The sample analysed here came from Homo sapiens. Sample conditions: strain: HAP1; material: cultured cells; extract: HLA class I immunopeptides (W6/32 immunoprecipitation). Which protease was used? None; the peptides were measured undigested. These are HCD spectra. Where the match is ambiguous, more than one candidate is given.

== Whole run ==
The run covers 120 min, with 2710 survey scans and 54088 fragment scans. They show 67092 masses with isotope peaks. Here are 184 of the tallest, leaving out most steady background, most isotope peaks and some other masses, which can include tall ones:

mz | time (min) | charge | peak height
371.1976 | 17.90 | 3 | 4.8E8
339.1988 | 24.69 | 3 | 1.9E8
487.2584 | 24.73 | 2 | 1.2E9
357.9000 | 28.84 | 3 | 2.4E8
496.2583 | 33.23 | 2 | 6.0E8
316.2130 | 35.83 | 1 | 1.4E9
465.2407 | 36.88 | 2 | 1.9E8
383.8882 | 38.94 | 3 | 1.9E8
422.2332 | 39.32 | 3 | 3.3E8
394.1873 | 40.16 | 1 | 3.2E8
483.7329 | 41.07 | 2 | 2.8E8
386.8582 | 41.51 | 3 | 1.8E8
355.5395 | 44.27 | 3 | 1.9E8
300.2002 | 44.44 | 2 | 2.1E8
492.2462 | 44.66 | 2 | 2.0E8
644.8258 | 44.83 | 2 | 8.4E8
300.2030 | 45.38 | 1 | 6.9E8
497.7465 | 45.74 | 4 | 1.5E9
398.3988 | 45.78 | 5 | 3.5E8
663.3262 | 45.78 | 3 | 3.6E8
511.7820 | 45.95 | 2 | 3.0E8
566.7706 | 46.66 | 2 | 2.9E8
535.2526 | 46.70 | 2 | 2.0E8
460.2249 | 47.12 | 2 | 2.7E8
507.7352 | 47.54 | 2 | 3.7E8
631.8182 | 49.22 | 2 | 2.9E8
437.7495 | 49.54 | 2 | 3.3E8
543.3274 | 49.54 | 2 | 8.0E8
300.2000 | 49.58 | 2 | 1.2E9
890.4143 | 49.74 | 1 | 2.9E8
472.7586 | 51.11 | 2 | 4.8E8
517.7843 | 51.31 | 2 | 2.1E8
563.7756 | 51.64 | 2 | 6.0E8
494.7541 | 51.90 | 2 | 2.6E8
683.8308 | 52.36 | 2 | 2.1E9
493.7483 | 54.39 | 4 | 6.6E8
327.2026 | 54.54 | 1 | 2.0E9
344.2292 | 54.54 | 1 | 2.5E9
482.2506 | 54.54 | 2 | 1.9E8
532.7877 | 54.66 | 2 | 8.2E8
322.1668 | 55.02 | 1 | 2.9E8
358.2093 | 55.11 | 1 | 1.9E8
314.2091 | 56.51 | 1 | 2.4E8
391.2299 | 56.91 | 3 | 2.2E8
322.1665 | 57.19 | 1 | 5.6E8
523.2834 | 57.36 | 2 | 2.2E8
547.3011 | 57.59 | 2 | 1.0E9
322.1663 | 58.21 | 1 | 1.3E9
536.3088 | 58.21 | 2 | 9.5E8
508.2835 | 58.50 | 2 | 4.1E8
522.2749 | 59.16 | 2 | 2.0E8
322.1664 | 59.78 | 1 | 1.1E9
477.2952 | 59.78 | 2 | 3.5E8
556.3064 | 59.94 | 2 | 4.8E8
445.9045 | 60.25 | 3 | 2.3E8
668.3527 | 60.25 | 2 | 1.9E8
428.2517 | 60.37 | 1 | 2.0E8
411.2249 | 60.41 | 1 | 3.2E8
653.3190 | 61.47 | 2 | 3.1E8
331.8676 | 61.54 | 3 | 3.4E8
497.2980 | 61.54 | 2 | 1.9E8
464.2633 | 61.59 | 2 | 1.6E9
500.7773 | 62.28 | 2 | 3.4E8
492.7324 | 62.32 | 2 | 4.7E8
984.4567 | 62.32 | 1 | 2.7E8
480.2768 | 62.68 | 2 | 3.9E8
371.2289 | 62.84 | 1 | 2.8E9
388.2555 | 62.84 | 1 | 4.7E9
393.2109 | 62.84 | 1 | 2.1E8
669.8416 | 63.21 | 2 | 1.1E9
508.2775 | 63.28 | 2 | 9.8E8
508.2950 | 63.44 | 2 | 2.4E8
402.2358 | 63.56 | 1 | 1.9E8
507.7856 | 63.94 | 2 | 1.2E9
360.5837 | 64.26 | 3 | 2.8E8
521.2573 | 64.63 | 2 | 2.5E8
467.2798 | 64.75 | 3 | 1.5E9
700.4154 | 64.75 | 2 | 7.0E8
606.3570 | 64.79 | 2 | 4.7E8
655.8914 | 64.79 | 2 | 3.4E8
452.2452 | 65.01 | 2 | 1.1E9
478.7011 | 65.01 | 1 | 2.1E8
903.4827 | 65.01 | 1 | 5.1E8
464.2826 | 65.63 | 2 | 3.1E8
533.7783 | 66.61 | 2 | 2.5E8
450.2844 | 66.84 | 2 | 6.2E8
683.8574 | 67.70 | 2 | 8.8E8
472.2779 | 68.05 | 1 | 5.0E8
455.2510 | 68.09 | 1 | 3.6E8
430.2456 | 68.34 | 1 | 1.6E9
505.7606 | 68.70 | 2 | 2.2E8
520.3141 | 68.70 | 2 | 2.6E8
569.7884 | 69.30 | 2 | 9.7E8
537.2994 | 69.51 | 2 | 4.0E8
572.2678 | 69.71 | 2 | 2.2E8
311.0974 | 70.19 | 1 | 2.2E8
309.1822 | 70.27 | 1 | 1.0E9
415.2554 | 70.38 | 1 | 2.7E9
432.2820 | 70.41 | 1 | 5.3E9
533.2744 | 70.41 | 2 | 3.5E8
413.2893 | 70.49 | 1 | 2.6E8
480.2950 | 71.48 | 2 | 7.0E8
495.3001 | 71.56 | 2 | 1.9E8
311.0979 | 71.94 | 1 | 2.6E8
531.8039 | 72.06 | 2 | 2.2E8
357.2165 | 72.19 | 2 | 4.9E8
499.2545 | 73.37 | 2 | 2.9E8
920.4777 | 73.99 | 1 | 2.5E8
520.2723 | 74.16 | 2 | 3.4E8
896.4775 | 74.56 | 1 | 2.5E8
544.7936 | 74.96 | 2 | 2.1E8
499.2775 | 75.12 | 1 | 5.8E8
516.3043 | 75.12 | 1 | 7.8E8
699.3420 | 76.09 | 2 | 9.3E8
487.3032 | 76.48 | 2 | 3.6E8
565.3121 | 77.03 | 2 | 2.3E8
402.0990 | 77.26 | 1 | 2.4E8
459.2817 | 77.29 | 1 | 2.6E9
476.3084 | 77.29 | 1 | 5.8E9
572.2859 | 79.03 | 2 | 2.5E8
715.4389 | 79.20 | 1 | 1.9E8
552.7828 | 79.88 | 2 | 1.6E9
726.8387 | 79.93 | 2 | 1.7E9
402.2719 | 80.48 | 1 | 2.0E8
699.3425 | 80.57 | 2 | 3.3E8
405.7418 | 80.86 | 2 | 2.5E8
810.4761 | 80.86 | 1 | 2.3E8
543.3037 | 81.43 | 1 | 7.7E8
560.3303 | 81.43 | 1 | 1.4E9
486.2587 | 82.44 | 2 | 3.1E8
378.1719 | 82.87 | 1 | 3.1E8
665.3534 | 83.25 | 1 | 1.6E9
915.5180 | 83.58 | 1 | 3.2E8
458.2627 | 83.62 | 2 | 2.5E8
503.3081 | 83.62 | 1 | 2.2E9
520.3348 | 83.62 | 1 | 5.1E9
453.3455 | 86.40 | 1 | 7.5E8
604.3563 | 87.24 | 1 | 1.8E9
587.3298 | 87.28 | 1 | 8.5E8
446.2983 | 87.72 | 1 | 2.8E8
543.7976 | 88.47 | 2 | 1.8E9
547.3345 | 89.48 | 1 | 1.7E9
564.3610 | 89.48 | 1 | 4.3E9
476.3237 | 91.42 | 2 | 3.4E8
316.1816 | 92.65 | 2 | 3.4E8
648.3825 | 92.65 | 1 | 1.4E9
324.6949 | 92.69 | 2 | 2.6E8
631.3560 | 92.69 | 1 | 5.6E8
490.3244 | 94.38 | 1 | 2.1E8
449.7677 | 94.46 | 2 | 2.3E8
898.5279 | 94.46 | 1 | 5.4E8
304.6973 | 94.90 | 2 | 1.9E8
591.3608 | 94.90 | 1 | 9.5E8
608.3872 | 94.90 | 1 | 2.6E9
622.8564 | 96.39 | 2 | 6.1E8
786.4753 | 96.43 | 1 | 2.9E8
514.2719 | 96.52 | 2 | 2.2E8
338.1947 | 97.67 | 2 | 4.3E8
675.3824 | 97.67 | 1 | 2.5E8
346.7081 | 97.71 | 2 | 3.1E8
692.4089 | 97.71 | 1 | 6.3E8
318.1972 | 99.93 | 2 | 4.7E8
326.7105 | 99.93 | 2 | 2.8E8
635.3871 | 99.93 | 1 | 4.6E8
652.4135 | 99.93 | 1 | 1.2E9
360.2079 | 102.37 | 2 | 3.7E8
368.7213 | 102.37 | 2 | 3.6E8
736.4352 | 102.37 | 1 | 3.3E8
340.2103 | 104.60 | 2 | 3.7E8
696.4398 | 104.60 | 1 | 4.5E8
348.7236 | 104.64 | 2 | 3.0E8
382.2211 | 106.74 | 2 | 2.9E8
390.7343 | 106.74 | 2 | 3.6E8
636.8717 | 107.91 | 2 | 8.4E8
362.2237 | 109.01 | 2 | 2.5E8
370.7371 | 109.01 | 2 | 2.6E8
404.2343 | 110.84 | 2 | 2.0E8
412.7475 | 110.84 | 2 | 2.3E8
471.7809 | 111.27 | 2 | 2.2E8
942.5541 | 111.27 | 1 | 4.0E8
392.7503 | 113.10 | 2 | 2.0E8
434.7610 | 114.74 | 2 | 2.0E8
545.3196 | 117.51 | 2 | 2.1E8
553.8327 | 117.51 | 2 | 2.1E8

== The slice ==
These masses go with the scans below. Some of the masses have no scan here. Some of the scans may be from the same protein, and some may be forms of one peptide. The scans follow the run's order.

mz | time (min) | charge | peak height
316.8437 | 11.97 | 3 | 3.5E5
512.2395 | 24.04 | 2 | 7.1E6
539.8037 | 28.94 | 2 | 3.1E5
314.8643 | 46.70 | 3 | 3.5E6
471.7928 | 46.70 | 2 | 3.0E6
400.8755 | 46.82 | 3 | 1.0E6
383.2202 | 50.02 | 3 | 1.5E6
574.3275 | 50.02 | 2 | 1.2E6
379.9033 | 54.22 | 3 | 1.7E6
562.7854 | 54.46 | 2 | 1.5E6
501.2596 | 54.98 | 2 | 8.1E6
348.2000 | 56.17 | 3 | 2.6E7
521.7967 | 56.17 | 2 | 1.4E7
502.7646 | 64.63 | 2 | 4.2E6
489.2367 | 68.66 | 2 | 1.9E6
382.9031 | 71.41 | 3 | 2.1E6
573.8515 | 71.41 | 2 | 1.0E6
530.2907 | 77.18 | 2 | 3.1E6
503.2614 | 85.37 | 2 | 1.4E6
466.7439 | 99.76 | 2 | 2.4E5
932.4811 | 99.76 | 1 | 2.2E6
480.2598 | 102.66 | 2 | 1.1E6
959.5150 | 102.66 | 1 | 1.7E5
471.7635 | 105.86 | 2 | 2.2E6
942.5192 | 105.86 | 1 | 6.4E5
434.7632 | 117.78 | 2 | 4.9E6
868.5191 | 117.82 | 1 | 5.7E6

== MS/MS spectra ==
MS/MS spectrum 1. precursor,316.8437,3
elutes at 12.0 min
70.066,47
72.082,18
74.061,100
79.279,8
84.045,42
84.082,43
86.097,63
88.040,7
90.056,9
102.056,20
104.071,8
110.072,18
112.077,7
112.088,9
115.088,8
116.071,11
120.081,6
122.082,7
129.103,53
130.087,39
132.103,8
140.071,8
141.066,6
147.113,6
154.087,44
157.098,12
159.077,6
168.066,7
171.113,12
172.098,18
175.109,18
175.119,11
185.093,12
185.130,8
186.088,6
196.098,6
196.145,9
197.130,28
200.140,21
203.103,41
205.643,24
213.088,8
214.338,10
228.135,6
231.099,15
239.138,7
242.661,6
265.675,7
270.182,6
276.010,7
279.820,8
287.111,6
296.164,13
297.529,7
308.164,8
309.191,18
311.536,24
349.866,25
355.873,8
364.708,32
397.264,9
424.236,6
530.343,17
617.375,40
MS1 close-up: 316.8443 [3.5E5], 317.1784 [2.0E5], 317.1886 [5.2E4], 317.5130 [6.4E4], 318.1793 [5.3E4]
Assigned peaks: 132.10 y(1) +L; 530.34 y(5); 265.68 y(5)^2; 617.38 y(6) +S; 309.19 y(6)^2; 424.24 y(8)^2 +TE; 203.10 b(2) +TT; 200.14 y(3)-NH3^2; 364.71 y(7)-H2O^2; 185.09 b(2)-H2O; 74.06 a(1); 175.11 a(2); 84.05 imm E-H2O; 84.08 imm K-NH3; 86.10 imm L/I; 102.06 imm E; 112.09 imm R-NH3
Peptide matches:
  TTESGGRKL [very strong]

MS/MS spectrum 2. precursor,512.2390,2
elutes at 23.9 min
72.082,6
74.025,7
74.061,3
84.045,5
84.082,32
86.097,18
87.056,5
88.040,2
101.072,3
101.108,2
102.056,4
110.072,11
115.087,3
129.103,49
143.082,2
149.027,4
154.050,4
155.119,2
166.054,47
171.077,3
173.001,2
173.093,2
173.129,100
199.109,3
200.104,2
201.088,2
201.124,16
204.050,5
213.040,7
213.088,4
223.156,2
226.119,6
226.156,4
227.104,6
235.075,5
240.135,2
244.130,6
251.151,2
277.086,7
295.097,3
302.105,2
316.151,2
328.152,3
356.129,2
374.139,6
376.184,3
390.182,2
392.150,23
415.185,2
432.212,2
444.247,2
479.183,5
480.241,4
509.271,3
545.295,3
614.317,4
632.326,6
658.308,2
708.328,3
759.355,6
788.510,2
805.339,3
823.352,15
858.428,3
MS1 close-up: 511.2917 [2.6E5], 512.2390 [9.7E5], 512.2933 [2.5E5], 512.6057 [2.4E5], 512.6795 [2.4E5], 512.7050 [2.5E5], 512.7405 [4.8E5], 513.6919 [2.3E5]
Assigned peaks: 166.05 y(1) +M[+15.9949]; 295.10 y(2) +E; 392.15 y(3) +P; 479.18 y(4) +S; 708.33 y(6) +KT; 823.35 y(7) +D; 201.12 b(2) +SL; 316.15 b(3) +D; 444.25 b(4) +K; 545.30 b(5) +T; 632.33 b(6) +S; 858.43 b(8) +PE; 277.09 y(2)-H2O; 328.15 y(3)-CH4SO; 374.14 y(3)-H2O; 415.19 y(4)-CH4SO; 759.36 y(7)-CH4SO; 805.34 y(7)-H2O; 614.32 b(6)-H2O; 173.13 a(2); 480.24 p-CH4SO^2; 199.11 internal PE-CO; 227.10 internal PE; 244.13 internal DK; 432.21 internal DKTS; 74.06 imm T; 84.05 imm E-H2O; 84.08 imm K-NH3; 86.10 imm L/I; 88.04 imm D; 101.11 imm K; 102.06 imm E
Peptide matches:
  SLDKTSPEM[+15.9949] [very strong]

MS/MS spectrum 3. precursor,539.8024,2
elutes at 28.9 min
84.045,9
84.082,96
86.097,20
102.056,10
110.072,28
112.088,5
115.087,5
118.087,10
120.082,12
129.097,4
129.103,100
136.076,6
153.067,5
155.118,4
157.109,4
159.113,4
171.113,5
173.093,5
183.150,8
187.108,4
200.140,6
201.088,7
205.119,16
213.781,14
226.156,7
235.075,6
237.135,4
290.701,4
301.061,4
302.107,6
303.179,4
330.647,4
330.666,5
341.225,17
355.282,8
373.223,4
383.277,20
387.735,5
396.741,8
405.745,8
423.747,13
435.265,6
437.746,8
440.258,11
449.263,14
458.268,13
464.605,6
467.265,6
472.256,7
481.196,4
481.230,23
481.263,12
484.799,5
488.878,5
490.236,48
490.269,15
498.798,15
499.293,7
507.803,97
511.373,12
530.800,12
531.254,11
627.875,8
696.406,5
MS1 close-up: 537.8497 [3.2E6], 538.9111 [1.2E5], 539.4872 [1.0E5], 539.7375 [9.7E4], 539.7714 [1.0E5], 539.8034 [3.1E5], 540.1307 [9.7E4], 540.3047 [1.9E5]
Assigned peaks: 118.09 y(1) +V; 205.12 y(2) +S; 481.20 y(4) +M[+15.9949]E; 383.28 b(3) +RLI; 511.37 b(4) +K; 373.22 b(6)^2 +SM[+15.9949]; 437.75 b(7)^2 +E; 481.26 b(8)^2 +S; 187.11 y(2)-H2O; 290.70 b(5)-H2O^2; 472.26 b(8)-H2O^2; 355.28 a(3); 507.80 p-CH4SO^2; 530.80 p-H2O^2; 84.05 imm E-H2O; 84.08 imm K-NH3; 86.10 imm L/I; 102.06 imm E; 112.09 imm R-NH3
Peptide matches:
  RLIKSM[+15.9949]ESV [very strong]

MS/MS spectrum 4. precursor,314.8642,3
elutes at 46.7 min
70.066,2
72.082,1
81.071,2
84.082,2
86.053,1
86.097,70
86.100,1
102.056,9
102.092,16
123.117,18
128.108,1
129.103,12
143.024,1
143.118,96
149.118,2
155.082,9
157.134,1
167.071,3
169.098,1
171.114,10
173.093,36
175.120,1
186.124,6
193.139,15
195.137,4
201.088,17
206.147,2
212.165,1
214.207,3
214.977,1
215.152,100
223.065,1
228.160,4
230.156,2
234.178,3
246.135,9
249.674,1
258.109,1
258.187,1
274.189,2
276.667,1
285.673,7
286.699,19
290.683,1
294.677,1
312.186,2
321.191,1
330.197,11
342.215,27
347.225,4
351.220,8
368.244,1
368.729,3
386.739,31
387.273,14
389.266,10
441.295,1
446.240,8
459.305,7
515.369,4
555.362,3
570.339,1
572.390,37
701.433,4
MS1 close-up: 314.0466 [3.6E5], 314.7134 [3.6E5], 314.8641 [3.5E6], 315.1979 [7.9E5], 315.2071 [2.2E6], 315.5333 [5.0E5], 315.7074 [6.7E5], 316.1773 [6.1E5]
Assigned peaks: 387.27 y(3) +VRL; 515.37 y(4) +K; 258.19 y(4)^2; 572.39 y(5) +G; 286.70 y(5)^2; 701.43 y(6) +E; 351.22 y(6)^2; 386.74 y(7)^2 +A; 171.11 b(2) +GL; 249.67 y(4)-NH3^2; 555.36 y(5)-NH3; 342.22 y(6)-H2O^2; 143.12 a(2); 173.09 internal AE-CO; 186.12 internal GK; 201.09 internal AE; 258.11 internal AEG; 441.30 internal GKVR; 72.08 imm V; 84.08 imm K-NH3; 86.10 imm L/I; 102.06 imm E
Peptide matches:
  GLAEGKVRL [very strong]

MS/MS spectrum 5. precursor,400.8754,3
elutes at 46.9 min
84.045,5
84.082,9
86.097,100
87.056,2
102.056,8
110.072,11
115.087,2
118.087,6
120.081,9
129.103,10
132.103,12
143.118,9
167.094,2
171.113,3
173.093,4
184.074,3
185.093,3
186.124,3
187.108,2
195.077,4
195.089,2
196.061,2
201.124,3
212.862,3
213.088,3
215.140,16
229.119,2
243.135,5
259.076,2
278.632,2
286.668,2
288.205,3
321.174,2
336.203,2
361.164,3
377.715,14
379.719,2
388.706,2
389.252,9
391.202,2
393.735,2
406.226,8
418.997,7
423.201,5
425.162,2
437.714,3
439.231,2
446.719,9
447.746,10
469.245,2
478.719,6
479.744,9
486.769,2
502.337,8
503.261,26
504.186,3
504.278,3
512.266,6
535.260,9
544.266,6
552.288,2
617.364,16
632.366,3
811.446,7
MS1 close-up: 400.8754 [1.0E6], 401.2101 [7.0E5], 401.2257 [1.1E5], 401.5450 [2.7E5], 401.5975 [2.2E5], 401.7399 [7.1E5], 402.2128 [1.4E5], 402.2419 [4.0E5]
Assigned peaks: 132.10 y(1) +L; 288.21 y(2) +R; 389.25 y(3) +T; 502.34 y(4) +I; 617.36 y(5) +D; 377.72 y(6)^2 +H; 811.45 y(7) +G; 406.23 y(7)^2; 479.74 y(8)^2 +M[+15.9949]; 544.27 y(9)^2 +E; 243.14 b(2) +LE; 535.26 b(9)^2; 186.12 y(3)-H2O^2; 447.75 y(8)-CH4SO^2; 512.27 y(9)-CH4SO^2; 215.14 a(2); 167.09 internal GH-CO; 195.09 internal GH; 201.12 internal DI-CO; 229.12 internal DI; 423.20 internal GHDI; 84.05 imm E-H2O; 86.10 imm L/I; 102.06 imm E; 110.07 imm H
Peptide matches:
  LEM[+15.9949]GHDITRL [very strong]

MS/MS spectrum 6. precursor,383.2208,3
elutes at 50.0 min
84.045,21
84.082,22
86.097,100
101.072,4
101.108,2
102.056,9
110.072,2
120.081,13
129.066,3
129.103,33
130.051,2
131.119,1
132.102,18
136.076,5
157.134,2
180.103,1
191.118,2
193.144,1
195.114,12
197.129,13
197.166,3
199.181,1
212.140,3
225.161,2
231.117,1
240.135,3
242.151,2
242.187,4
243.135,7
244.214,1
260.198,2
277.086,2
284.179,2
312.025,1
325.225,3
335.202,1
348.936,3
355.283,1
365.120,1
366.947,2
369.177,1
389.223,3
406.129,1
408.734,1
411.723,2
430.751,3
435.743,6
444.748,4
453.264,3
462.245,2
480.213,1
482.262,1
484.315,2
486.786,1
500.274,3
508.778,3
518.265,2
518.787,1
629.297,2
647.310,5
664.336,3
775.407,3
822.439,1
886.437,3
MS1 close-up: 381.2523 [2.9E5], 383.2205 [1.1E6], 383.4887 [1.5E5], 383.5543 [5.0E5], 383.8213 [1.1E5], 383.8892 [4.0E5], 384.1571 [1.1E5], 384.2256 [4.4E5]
Assigned peaks: 132.10 y(1) +I; 242.19 b(2) +KI; 389.22 b(3) +M[+15.9949]; 195.11 b(3)^2; 518.27 b(4) +E; 647.31 b(5) +E; 775.41 b(6) +K; 444.75 b(7)^2 +I; 508.78 b(8)^2 +Q; 242.15 y(2)-H2O; 243.14 y(2)-NH3; 484.32 y(4)-NH3; 225.16 b(2)-NH3; 325.23 b(3)-CH4SO; 629.30 b(5)-H2O; 435.74 b(7)-H2O^2; 101.11 a(1); 277.09 internal M[+15.9949]E; 406.13 internal M[+15.9949]EE; 500.27 internal EEKI; 84.05 imm E-H2O; 84.08 imm K-NH3; 86.10 imm L/I; 101.07 imm Q; 102.06 imm E
Peptide matches:
  KIM[+15.9949]EEKIQI [strong]

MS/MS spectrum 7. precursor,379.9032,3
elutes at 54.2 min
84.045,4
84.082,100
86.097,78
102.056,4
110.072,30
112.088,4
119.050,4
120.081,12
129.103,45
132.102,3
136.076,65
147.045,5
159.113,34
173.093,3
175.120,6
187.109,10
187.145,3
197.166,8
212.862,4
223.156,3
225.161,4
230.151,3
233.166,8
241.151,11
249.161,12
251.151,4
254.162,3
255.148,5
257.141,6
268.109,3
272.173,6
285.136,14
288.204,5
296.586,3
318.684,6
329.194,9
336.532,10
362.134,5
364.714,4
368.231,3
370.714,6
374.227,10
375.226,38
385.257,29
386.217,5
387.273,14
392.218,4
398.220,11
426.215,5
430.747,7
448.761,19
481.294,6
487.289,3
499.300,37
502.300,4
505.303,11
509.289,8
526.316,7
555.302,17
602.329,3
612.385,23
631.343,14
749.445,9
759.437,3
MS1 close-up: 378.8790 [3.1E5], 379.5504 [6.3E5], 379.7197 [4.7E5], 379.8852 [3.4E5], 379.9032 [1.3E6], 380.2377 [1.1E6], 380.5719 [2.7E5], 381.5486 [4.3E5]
Assigned peaks: 132.10 y(1) +L; 288.20 y(2) +R; 385.26 y(3) +P; 499.30 y(4) +N; 612.39 y(5) +I; 749.45 y(6) +H; 375.23 y(6)^2; 448.76 y(7)^2 +F; 505.30 y(8)^2 +I; 526.32 b(4); 368.23 y(3)-NH3; 481.29 y(4)-H2O; 225.16 b(2)-NH3; 509.29 b(4)-NH3; 255.15 b(4)-NH3^2; 374.23 p-NH3^3; 398.22 internal IFH; 84.08 imm K-NH3; 86.10 imm L/I; 110.07 imm H; 112.09 imm R-NH3; 120.08 imm F
Peptide matches:
  KIFHINPRL [very strong]

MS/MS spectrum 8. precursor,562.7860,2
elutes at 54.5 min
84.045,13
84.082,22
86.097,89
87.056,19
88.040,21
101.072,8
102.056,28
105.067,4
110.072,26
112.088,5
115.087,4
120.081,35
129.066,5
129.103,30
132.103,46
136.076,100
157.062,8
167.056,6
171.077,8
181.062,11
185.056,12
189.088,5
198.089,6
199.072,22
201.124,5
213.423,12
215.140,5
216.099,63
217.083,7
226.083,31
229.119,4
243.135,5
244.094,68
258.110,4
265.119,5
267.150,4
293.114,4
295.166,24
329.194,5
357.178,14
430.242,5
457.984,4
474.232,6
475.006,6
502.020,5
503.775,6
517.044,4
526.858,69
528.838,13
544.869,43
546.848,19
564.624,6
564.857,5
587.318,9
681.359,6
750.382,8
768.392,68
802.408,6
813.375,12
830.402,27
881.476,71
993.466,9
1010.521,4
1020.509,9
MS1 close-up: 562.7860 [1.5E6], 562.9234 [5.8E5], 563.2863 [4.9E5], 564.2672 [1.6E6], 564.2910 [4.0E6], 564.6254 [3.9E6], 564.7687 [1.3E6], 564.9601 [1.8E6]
Assigned peaks: 132.10 y(1) +L; 295.17 y(2) +Y; 681.36 y(5) +RTE; 768.39 y(6) +S; 881.48 y(7) +I; 1010.52 y(8) +E; 244.09 b(2) +NE; 357.18 b(3) +I; 830.40 b(7); 993.47 b(8) +Y; 750.38 y(6)-H2O; 226.08 b(2)-H2O; 813.38 b(7)-NH3; 87.06 a(1); 216.10 a(2); 802.41 a(7); 201.12 internal IS; 215.14 internal EI-CO; 243.14 internal EI; 265.12 internal EY-CO; 293.11 internal EY; 474.23 internal SRTE; 84.05 imm E-H2O; 86.10 imm L/I; 102.06 imm E; 112.09 imm R-NH3; 136.08 imm Y
Peptide matches:
  NEISRTEYL [very strong]

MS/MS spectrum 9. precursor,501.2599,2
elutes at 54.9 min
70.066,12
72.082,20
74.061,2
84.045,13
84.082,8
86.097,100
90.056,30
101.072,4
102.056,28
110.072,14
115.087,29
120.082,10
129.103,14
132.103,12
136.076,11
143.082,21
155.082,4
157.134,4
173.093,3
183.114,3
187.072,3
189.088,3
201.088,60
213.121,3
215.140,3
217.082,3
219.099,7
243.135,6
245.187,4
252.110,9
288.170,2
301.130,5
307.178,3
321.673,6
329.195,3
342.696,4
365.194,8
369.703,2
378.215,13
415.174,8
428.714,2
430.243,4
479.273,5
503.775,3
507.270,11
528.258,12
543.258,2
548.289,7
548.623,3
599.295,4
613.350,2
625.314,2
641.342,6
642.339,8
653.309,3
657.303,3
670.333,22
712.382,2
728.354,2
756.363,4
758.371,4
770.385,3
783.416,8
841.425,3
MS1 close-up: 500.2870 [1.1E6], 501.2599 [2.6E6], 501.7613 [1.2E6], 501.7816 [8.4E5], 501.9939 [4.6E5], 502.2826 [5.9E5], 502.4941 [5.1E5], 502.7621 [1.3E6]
Assigned peaks: 90.06 y(1) +A; 219.10 y(2) +E; 143.08 b(2) +AA; 507.27 b(5) +INH; 670.33 b(6) +Y; 783.42 b(7) +I; 201.09 y(2)-H2O; 841.43 y(7)-H2O; 653.31 b(6)-NH3; 115.09 a(2); 479.27 a(5); 642.34 a(6); 215.14 internal IE-CO; 243.14 internal IE; 252.11 internal NH; 301.13 internal HY; 365.19 internal INH; 415.17 internal NHY; 528.26 internal INHY; 543.26 internal HYIE; 84.05 imm E-H2O; 86.10 imm L/I; 102.06 imm E; 110.07 imm H; 136.08 imm Y
Peptide matches:
  AAINHYIEA [very strong]

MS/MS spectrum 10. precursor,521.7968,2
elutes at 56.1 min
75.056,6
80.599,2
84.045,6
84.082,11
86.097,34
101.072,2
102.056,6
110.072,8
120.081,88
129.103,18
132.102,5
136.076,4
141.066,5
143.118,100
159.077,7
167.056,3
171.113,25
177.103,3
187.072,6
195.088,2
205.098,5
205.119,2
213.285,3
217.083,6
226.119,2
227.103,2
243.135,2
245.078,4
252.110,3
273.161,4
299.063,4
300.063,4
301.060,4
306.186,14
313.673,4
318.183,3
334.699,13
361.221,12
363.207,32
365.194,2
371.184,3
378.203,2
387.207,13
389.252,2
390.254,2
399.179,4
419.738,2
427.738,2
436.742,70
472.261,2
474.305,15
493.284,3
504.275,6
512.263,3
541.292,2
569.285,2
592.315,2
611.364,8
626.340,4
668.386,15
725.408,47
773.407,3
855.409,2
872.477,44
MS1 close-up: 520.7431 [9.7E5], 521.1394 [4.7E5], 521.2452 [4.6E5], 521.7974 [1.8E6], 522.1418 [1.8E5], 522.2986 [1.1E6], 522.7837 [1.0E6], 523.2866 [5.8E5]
Assigned peaks: 205.12 y(2) +SV; 361.22 y(3) +R; 474.31 y(4) +I; 611.36 y(5) +H; 306.19 y(5)^2; 668.39 y(6) +G; 334.70 y(6)^2; 725.41 y(7) +G; 363.21 y(7)^2; 872.48 y(8) +F; 436.74 y(8)^2; 493.28 y(9)^2 +I; 171.11 b(2) +GI; 318.18 b(3) +F; 569.29 b(6) +GGH; 419.74 b(8)^2 +IR; 427.74 y(8)-H2O^2; 143.12 a(2); 541.29 a(6); 177.10 internal FG-CO; 195.09 internal GH; 205.10 internal FG; 252.11 internal GGH; 365.19 internal GGHI; 399.18 internal FGGH; 86.10 imm L/I; 110.07 imm H; 120.08 imm F
Peptide matches:
  GIFGGHIRSV [very strong]

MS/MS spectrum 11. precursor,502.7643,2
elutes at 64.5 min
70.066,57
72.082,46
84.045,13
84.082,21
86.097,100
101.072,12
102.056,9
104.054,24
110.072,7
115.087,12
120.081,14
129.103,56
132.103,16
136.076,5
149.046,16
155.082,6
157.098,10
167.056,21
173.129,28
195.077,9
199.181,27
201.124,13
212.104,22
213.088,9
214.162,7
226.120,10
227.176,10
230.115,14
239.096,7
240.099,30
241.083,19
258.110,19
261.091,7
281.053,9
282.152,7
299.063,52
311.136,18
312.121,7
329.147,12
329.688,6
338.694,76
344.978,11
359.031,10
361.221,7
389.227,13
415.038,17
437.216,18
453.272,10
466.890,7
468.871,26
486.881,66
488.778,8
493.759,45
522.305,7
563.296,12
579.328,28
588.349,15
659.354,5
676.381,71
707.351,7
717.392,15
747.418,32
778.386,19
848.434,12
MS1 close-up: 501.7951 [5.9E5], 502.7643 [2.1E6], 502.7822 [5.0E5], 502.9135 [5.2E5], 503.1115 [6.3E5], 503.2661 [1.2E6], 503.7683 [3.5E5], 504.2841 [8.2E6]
Assigned peaks: 132.10 y(1) +L; 522.31 y(4) +SFR; 579.33 y(5) +G; 676.38 y(6) +P; 338.69 y(6)^2; 747.42 y(7) +A; 258.11 b(2) +QE; 329.15 b(3) +A; 437.22 b(8)^2; 659.35 y(6)-NH3; 329.69 y(6)-H2O^2; 240.10 b(2)-H2O; 241.08 b(2)-NH3; 311.14 b(3)-H2O; 312.12 b(3)-NH3; 101.07 a(1); 230.12 a(2); 493.76 p-H2O^2; 155.08 internal PG; 226.12 internal APG; 70.07 imm P; 84.05 imm E-H2O; 86.10 imm L/I; 102.06 imm E; 120.08 imm F
Peptide matches:
  QEAPGSFRL [very strong]

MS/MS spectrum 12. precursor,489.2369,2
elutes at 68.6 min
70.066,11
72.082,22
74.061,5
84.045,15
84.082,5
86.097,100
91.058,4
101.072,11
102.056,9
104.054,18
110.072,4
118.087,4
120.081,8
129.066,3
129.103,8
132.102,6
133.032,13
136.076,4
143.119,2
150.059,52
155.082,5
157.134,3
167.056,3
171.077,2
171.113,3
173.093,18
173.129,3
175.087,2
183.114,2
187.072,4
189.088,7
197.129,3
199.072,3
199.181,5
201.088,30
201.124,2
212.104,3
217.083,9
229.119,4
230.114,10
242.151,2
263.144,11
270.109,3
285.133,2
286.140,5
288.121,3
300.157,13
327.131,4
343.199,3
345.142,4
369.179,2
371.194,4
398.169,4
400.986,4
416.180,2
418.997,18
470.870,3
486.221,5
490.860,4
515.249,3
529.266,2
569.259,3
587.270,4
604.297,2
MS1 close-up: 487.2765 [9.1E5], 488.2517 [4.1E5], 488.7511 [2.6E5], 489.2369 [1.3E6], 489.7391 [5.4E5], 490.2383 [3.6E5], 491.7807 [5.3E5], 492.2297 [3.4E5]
Assigned peaks: 150.06 y(1) +M; 263.14 y(2) +L; 201.09 b(2) +AE; 300.16 b(3) +V; 371.19 b(4) +A; 486.22 b(5) +D; 587.27 b(6) +T; 569.26 b(6)-H2O; 173.09 a(2); 343.20 a(4); 143.12 internal VA-CO; 171.11 internal VA; 187.07 internal AD; 189.09 internal DT-CO; 199.07 internal DT-H2O; 201.12 internal EV-CO; 212.10 internal TQ-H2O; 217.08 internal DT; 229.12 internal EV; 230.11 internal TQ; 242.15 internal QL; 270.11 internal ADT-H2O; 286.14 internal VAD; 288.12 internal ADT; 327.13 internal DTQ-H2O; 345.14 internal DTQ; 416.18 internal ADTQ; 72.08 imm V; 74.06 imm T; 84.05 imm E-H2O; 86.10 imm L/I; 101.07 imm Q; 102.06 imm E; 104.05 imm M
Peptide matches:
  AEVADTQLM [strong]

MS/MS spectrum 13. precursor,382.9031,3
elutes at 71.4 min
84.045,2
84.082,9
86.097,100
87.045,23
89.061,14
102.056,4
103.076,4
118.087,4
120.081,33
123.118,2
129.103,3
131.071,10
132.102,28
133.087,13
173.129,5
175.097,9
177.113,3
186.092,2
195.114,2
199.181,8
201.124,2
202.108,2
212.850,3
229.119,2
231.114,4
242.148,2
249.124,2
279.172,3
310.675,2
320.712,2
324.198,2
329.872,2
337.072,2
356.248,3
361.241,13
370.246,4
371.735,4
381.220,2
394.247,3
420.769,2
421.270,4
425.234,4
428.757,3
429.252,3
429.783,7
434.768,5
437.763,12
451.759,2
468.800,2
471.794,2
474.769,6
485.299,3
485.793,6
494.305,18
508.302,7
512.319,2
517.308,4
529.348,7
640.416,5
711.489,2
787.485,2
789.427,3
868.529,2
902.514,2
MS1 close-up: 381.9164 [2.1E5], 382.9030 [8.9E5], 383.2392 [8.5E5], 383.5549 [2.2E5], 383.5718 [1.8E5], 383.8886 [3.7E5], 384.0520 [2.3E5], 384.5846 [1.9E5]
Assigned peaks: 132.10 y(1) +L; 279.17 y(2) +F; 517.31 y(8)^2; 512.32 b(4); 640.42 b(5) +K; 320.71 b(5)^2; 370.25 b(6)^2 +V; 868.53 b(7) +E; 434.77 b(7)^2; 508.30 b(8)^2 +F; 902.51 y(7)-H2O; 451.76 y(7)-H2O^2; 361.24 b(6)-H2O^2; 199.18 a(2); 201.12 internal VE-CO; 229.12 internal VE; 84.05 imm E-H2O; 84.08 imm K-NH3; 86.10 imm L/I; 102.06 imm E; 120.08 imm F
Peptide matches:
  LLREKVEFL [very strong]

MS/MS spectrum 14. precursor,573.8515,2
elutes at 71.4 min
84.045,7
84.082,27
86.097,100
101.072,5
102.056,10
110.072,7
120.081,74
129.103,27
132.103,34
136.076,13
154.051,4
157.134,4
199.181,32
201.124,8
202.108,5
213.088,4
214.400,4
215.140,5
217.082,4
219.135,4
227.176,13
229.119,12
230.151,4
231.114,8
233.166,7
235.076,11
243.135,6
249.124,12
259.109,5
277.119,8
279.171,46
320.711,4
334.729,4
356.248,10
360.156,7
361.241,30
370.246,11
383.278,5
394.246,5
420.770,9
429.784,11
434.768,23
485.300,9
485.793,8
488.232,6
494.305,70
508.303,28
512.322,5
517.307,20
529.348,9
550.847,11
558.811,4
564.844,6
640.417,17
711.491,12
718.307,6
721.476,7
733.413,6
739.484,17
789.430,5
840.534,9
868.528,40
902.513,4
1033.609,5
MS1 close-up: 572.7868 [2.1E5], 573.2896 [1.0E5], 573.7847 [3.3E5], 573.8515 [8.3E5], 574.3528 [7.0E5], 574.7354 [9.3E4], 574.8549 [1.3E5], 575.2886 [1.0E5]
Same neutral mass as scan 13, at another charge and at about the same time. The peaks in common include that scan's b(5)^2, b(6)^2, b(7), b(7)^2, b(8)^2, y(1), y(2) and y(8)^2.
Assigned peaks: 132.10 y(1) +L; 279.17 y(2) +F; 1033.61 y(8); 517.31 y(8)^2; 227.18 b(2) +LL; 383.28 b(3) +R; 512.32 b(4) +E; 640.42 b(5) +K; 320.71 b(5)^2; 739.48 b(6) +V; 370.25 b(6)^2; 868.53 b(7) +E; 434.77 b(7)^2; 508.30 b(8)^2 +F; 902.51 y(7)-H2O; 721.48 b(6)-H2O; 361.24 b(6)-H2O^2; 199.18 a(2); 711.49 a(6); 840.53 a(7); 564.84 p-H2O^2; 201.12 internal VE-CO; 229.12 internal VE; 249.12 internal EF-CO; 259.11 internal EF-H2O; 277.12 internal EF; 84.05 imm E-H2O; 84.08 imm K-NH3; 86.10 imm L/I; 102.06 imm E; 120.08 imm F
Peptide matches:
  LLREKVEFL [very strong]

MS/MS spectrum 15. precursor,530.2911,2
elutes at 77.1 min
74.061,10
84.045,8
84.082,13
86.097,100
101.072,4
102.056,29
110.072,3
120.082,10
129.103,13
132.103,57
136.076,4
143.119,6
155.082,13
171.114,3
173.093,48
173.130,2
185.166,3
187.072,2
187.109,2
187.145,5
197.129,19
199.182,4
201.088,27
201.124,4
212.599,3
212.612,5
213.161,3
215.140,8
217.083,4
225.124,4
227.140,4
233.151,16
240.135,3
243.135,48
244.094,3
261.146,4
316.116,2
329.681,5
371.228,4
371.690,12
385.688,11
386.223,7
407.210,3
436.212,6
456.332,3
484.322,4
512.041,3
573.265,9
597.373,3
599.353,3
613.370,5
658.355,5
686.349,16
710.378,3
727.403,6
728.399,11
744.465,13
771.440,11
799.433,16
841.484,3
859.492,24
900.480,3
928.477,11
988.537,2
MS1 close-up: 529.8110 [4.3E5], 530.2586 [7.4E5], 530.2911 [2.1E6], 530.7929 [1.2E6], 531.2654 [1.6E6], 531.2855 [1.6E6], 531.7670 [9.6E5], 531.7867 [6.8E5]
Assigned peaks: 132.10 y(1) +L; 261.15 y(2) +E; 744.47 y(6); 859.49 y(7) +D; 988.54 y(8) +E; 201.09 b(2) +AE; 316.12 b(3) +D; 573.27 b(5) +TR; 686.35 b(6) +L; 799.43 b(7) +I; 928.48 b(8) +E; 243.14 y(2)-H2O; 841.48 y(7)-H2O; 173.09 a(2); 658.36 a(6); 771.44 a(7); 900.48 a(8); 217.08 internal DT; 74.06 imm T; 84.05 imm E-H2O; 86.10 imm L/I; 102.06 imm E
Peptide matches:
  AEDTRLIEL [very strong]

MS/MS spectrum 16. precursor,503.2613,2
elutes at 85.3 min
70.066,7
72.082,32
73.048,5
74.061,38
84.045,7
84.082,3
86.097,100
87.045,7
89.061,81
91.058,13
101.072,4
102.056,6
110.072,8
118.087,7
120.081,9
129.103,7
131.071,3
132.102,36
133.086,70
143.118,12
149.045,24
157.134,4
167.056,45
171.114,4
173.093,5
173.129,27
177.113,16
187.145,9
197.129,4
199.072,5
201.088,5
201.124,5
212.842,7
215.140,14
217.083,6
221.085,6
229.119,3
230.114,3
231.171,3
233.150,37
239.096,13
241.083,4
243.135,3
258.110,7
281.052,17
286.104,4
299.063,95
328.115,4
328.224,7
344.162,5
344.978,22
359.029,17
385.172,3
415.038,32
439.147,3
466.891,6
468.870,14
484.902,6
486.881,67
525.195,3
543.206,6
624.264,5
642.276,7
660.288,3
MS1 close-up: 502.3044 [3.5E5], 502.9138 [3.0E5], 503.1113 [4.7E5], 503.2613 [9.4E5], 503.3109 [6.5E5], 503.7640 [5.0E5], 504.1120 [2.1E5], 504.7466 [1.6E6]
Assigned peaks: 132.10 y(1) +L; 233.15 y(2) +T; 258.11 b(2) +QE; 660.29 b(6); 215.14 y(2)-H2O; 328.22 y(3)-H2O; 241.08 b(2)-NH3; 328.12 b(3)-NH3; 543.21 b(5)-H2O; 642.28 b(6)-H2O; 101.07 a(1); 230.11 a(2); 72.08 imm V; 74.06 imm T; 84.05 imm E-H2O; 86.10 imm L/I; 102.06 imm E
Peptide matches:
  QESESVLTL [strong]

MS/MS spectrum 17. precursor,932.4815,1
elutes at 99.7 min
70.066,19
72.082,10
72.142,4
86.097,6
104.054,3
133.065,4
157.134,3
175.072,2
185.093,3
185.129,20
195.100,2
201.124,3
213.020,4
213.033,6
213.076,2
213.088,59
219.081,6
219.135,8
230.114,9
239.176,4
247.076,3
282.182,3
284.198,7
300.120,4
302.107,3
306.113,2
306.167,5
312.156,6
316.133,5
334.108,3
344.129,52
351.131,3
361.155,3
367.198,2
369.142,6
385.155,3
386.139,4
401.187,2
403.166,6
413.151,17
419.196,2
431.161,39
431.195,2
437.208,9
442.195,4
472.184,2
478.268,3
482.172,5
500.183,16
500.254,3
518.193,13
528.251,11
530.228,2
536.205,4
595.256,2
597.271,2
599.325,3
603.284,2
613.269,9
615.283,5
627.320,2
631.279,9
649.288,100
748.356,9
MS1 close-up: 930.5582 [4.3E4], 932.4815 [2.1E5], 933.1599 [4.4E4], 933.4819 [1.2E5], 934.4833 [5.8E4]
Assigned peaks: 219.14 y(2) +SL; 306.17 y(3) +S; 437.21 y(4) +M; 649.29 y(6) +PD; 748.36 y(7) +V; 185.13 b(2) +LA; 284.20 b(3) +V; 627.32 b(6) +PDM; 201.12 y(2)-H2O; 419.20 y(4)-H2O; 631.28 y(6)-H2O; 478.27 b(5)-H2O; 157.13 a(2); 599.33 a(6); 306.11 internal MSS; 312.16 internal VPD; 334.11 internal DMS; 344.13 internal PDM; 431.16 internal PDMS; 518.19 internal PDMSS; 70.07 imm P; 72.08 imm V; 86.10 imm L/I; 104.05 imm M
Peptide matches:
  LAVPDMSSL [very strong]

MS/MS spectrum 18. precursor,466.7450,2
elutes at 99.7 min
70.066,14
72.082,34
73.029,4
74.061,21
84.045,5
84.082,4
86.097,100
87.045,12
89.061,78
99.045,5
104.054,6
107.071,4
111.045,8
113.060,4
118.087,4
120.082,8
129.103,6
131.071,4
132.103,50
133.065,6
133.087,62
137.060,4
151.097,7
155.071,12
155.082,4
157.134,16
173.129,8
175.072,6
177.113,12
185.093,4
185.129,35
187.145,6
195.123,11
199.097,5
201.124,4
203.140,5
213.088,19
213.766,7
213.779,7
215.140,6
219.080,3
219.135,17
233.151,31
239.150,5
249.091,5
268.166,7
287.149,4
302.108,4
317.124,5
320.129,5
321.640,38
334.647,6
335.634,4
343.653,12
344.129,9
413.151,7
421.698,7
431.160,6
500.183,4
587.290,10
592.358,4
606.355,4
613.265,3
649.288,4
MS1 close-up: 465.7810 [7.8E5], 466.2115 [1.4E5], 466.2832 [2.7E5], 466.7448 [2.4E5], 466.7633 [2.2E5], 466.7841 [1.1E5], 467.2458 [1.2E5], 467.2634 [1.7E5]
The same neutral mass as scan 17, at another charge and at about the same time. Recurring here: scan 17's b(2), y(2) and y(6).
Assigned peaks: 132.10 y(1) +L; 219.14 y(2) +S; 649.29 y(6); 185.13 b(2) +LA; 201.12 y(2)-H2O; 157.13 a(2); 268.17 internal AVP; 344.13 internal PDM; 431.16 internal PDMS; 70.07 imm P; 72.08 imm V; 86.10 imm L/I; 104.05 imm M
Peptide matches:
  LAVPDMSSL [strong]

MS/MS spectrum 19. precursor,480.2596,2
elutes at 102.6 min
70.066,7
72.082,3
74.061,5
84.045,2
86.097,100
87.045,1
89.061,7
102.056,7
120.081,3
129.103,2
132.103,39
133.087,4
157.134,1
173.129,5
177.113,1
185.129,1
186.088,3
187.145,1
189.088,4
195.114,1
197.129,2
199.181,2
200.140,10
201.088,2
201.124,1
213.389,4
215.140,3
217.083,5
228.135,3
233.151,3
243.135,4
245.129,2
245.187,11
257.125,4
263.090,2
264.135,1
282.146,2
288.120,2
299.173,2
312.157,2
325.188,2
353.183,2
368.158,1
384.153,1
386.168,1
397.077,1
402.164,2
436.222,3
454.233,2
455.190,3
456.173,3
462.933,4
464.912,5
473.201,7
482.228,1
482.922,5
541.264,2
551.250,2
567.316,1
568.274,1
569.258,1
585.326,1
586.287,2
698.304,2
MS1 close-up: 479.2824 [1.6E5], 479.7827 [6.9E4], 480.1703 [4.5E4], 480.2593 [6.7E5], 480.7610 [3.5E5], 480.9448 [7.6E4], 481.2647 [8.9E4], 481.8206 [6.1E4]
Assigned peaks: 132.10 y(1) +L; 245.19 y(2) +L; 217.08 b(2) +SE; 288.12 b(3) +A; 402.16 b(4) +N; 473.20 b(5) +A; 586.29 b(6) +L; 384.15 b(4)-H2O; 455.19 b(5)-H2O; 456.17 b(5)-NH3; 568.27 b(6)-H2O; 569.26 b(6)-NH3; 698.30 b(7)-NH3; 189.09 a(2); 157.13 internal AL-CO; 185.13 internal AL; 186.09 internal AN; 201.09 internal EA; 215.14 internal LE-CO; 243.14 internal LE; 257.13 internal ANA; 299.17 internal NAL; 386.17 internal EANA; 84.05 imm E-H2O; 86.10 imm L/I; 102.06 imm E
Peptide matches:
  SEANALELL [very strong]

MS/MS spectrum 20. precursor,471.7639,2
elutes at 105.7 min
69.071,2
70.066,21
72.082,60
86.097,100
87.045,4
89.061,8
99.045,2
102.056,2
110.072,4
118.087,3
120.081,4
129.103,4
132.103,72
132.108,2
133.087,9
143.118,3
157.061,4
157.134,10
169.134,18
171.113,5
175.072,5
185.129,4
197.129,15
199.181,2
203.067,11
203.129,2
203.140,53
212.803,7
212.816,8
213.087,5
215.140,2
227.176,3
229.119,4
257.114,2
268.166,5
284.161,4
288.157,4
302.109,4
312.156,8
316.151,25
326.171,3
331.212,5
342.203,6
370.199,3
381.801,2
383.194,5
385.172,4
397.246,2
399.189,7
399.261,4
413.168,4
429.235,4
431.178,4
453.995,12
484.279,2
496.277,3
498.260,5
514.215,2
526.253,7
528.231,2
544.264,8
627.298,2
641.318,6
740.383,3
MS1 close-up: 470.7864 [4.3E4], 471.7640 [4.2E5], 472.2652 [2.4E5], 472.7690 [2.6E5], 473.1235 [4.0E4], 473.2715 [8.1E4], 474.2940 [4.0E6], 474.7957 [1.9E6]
Assigned peaks: 132.10 y(1) +L; 203.14 y(2) +A; 399.26 y(4) +PV; 203.07 b(2) +SD; 316.15 b(3) +I; 429.24 b(4) +I; 544.26 b(5) +D; 641.32 b(6) +P; 740.38 b(7) +V; 185.13 y(2)-H2O; 496.28 y(5)-H2O; 526.25 b(5)-H2O; 175.07 a(2); 288.16 a(3); 143.12 internal VA-CO; 169.13 internal PV-CO; 171.11 internal VA; 197.13 internal PV; 199.18 internal II-CO; 213.09 internal DP; 227.18 internal II; 229.12 internal DI; 268.17 internal PVA; 312.16 internal DPV; 326.17 internal IDP; 342.20 internal DII; 383.19 internal DPVA; 70.07 imm P; 72.08 imm V; 86.10 imm L/I
Peptide matches:
  SDIIDPVAL [very strong]

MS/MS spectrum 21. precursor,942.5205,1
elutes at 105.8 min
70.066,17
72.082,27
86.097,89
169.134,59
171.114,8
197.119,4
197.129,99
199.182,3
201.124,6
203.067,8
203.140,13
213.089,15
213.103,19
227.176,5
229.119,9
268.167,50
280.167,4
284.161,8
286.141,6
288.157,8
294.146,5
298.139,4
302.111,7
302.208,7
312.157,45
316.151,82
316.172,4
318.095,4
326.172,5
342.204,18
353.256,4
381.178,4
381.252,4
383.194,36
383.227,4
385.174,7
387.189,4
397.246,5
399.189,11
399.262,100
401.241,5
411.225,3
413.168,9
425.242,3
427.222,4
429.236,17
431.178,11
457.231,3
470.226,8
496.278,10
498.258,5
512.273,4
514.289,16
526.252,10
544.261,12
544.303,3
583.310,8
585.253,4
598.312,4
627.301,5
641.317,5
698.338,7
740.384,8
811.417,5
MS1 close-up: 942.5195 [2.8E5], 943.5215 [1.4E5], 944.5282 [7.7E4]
The same neutral mass as scan 20, in a different charge state and at about the same time. The peaks in common include that scan's b(2), b(3), b(4), b(5), b(6), b(7), y(2) and y(4).
Assigned peaks: 203.14 y(2) +AL; 302.21 y(3) +V; 399.26 y(4) +P; 514.29 y(5) +D; 203.07 b(2) +SD; 316.15 b(3) +I; 429.24 b(4) +I; 544.26 b(5) +D; 641.32 b(6) +P; 740.38 b(7) +V; 811.42 b(8) +A; 381.25 y(4)-H2O; 496.28 y(5)-H2O; 411.23 b(4)-H2O; 526.25 b(5)-H2O; 288.16 a(3); 401.24 a(4); 169.13 internal PV-CO; 171.11 internal VA; 197.13 internal PV; 199.18 internal II-CO; 201.12 internal DI-CO; 213.09 internal DP; 227.18 internal II; 229.12 internal DI; 268.17 internal PVA; 312.16 internal DPV; 326.17 internal IDP; 342.20 internal DII; 383.19 internal DPVA; 425.24 internal IDPV; 457.23 internal DIID; 70.07 imm P; 72.08 imm V; 86.10 imm L/I
Peptide matches:
  SDIIDPVAL [very strong]

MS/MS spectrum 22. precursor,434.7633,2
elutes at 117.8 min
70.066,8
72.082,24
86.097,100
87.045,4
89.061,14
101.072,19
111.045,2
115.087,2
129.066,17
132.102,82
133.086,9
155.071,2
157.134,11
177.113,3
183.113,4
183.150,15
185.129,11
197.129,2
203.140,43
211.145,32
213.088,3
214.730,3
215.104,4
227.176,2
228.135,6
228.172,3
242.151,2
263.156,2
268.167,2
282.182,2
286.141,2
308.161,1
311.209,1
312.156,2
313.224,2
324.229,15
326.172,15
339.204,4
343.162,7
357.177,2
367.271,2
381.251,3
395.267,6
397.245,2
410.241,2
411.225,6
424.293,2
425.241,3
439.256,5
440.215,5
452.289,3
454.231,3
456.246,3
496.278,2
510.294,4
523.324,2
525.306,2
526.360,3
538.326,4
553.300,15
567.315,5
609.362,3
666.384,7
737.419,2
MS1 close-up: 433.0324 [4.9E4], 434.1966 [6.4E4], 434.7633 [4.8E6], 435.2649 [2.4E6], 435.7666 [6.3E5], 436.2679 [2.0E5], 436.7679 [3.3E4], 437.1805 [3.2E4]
Assigned peaks: 132.10 y(1) +L; 203.14 y(2) +A; 526.36 y(5) +PLL; 129.07 b(2) +GA; 228.14 b(3) +V; 343.16 b(4) +D; 440.22 b(5) +P; 553.30 b(6) +L; 666.38 b(7) +L; 737.42 b(8) +A; 185.13 y(2)-H2O; 101.07 a(2); 525.31 a(6); 183.15 internal PL-CO; 211.15 internal PL; 213.09 internal DP; 215.10 internal VD; 227.18 internal LL; 286.14 internal AVD; 312.16 internal VDP; 324.23 internal PLL; 326.17 internal DPL; 395.27 internal PLLA; 425.24 internal VDPL; 439.26 internal DPLL; 70.07 imm P; 72.08 imm V; 86.10 imm L/I
Peptide matches:
  GAVDPLLAL [very strong]

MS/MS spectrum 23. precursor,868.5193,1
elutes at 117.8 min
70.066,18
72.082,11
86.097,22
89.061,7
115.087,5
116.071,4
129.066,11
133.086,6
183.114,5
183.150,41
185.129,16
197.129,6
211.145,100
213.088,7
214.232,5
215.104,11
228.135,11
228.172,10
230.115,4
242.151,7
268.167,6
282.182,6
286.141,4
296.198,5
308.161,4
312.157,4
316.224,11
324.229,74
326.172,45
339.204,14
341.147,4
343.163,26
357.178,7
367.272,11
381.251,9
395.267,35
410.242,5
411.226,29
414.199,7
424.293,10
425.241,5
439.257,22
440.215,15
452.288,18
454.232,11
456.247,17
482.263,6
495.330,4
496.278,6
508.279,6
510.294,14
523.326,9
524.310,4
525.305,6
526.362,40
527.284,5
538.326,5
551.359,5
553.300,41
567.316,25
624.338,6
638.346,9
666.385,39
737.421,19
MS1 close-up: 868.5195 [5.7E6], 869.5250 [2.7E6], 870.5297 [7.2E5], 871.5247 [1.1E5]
Same neutral mass as scan 22, at another charge and at about the same time. Shared peaks include scan 22's b(2), b(3), b(4), b(5), b(6), b(7), b(8) and y(5).
Assigned peaks: 316.22 y(3) +LAL; 526.36 y(5) +PL; 129.07 b(2) +GA; 228.14 b(3) +V; 343.16 b(4) +D; 440.22 b(5) +P; 553.30 b(6) +L; 666.39 b(7) +L; 737.42 b(8) +A; 185.13 y(2)-H2O; 525.31 a(6); 286.14 internal AVD; 312.16 internal VDP; 324.23 internal PLL; 326.17 internal DPL; 395.27 internal PLLA; 425.24 internal VDPL; 439.26 internal DPLL; 70.07 imm P; 72.08 imm V; 86.10 imm L/I
Peptide matches:
  GAVDPLLAL [strong]

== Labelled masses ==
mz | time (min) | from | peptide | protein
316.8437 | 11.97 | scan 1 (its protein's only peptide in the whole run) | TTESGGRKL | CRIPT (rests on one peptide)
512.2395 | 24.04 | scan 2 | SLDKTSPEM[+15.9949] | RIF1
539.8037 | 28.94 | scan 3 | RLIKSM[+15.9949]ESV | POLR2A
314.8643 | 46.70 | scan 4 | GLAEGKVRL | IFT172
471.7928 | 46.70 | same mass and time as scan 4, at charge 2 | GLAEGKVRL | IFT172
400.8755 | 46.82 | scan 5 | LEM[+15.9949]GHDITRL | POLR2A
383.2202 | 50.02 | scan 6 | KIM[+15.9949]EEKIQI | XIAP
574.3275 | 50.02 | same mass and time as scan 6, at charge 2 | KIM[+15.9949]EEKIQI | XIAP
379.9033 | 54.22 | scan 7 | KIFHINPRL | POLR2A
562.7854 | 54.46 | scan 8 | NEISRTEYL | VEZT
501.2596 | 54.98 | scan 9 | AAINHYIEA | IFT172
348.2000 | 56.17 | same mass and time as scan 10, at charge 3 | GIFGGHIRSV | USP10
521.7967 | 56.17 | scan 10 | GIFGGHIRSV | USP10
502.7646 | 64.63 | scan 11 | QEAPGSFRL | VWA5B2
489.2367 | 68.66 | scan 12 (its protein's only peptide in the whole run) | AEVADTQLM | DENND10 (rests on one peptide)
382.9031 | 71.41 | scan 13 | LLREKVEFL | NFE2L1
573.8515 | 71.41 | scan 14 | LLREKVEFL | NFE2L1
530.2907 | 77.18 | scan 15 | AEDTRLIEL | DENND4C
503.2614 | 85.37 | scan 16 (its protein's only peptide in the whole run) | QESESVLTL | PPP3CC (rests on one peptide)
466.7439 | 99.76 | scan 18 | LAVPDMSSL | KPNA2
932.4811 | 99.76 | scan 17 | LAVPDMSSL | KPNA2
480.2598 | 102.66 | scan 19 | SEANALELL | RIF1
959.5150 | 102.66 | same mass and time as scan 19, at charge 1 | SEANALELL | RIF1
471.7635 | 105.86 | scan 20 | SDIIDPVAL | RIF1
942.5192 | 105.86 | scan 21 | SDIIDPVAL | RIF1
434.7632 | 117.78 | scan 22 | GAVDPLLAL | KPNA2
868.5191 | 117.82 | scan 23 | GAVDPLLAL | KPNA2

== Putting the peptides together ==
- Scans 2, 19, 20 and 21: 3 peptides of Telomere-associated protein RIF1 (RIF1, Q5UIP0). These scans cover residues 93-101, 1157-1165 and 2401-2409 of its 2472 residues.
- Scans 3, 5 and 7: 3 peptides of DNA-directed RNA polymerase II subunit RPB1 (POLR2A, P24928). These scans cover residues 658-667, 863-871 and 992-1000 of its 1970 residues.
- Scans 4 and 9: 2 peptides of Intraflagellar transport protein 172 homolog (IFT172, Q9UG01). These scans cover residues 129-137 and 872-880 of its 1749 residues.
- Scans 17, 18, 22 and 23: 2 peptides of Importin subunit alpha-1 (KPNA2, P52292). These scans cover residues 204-221 of its 529 residues.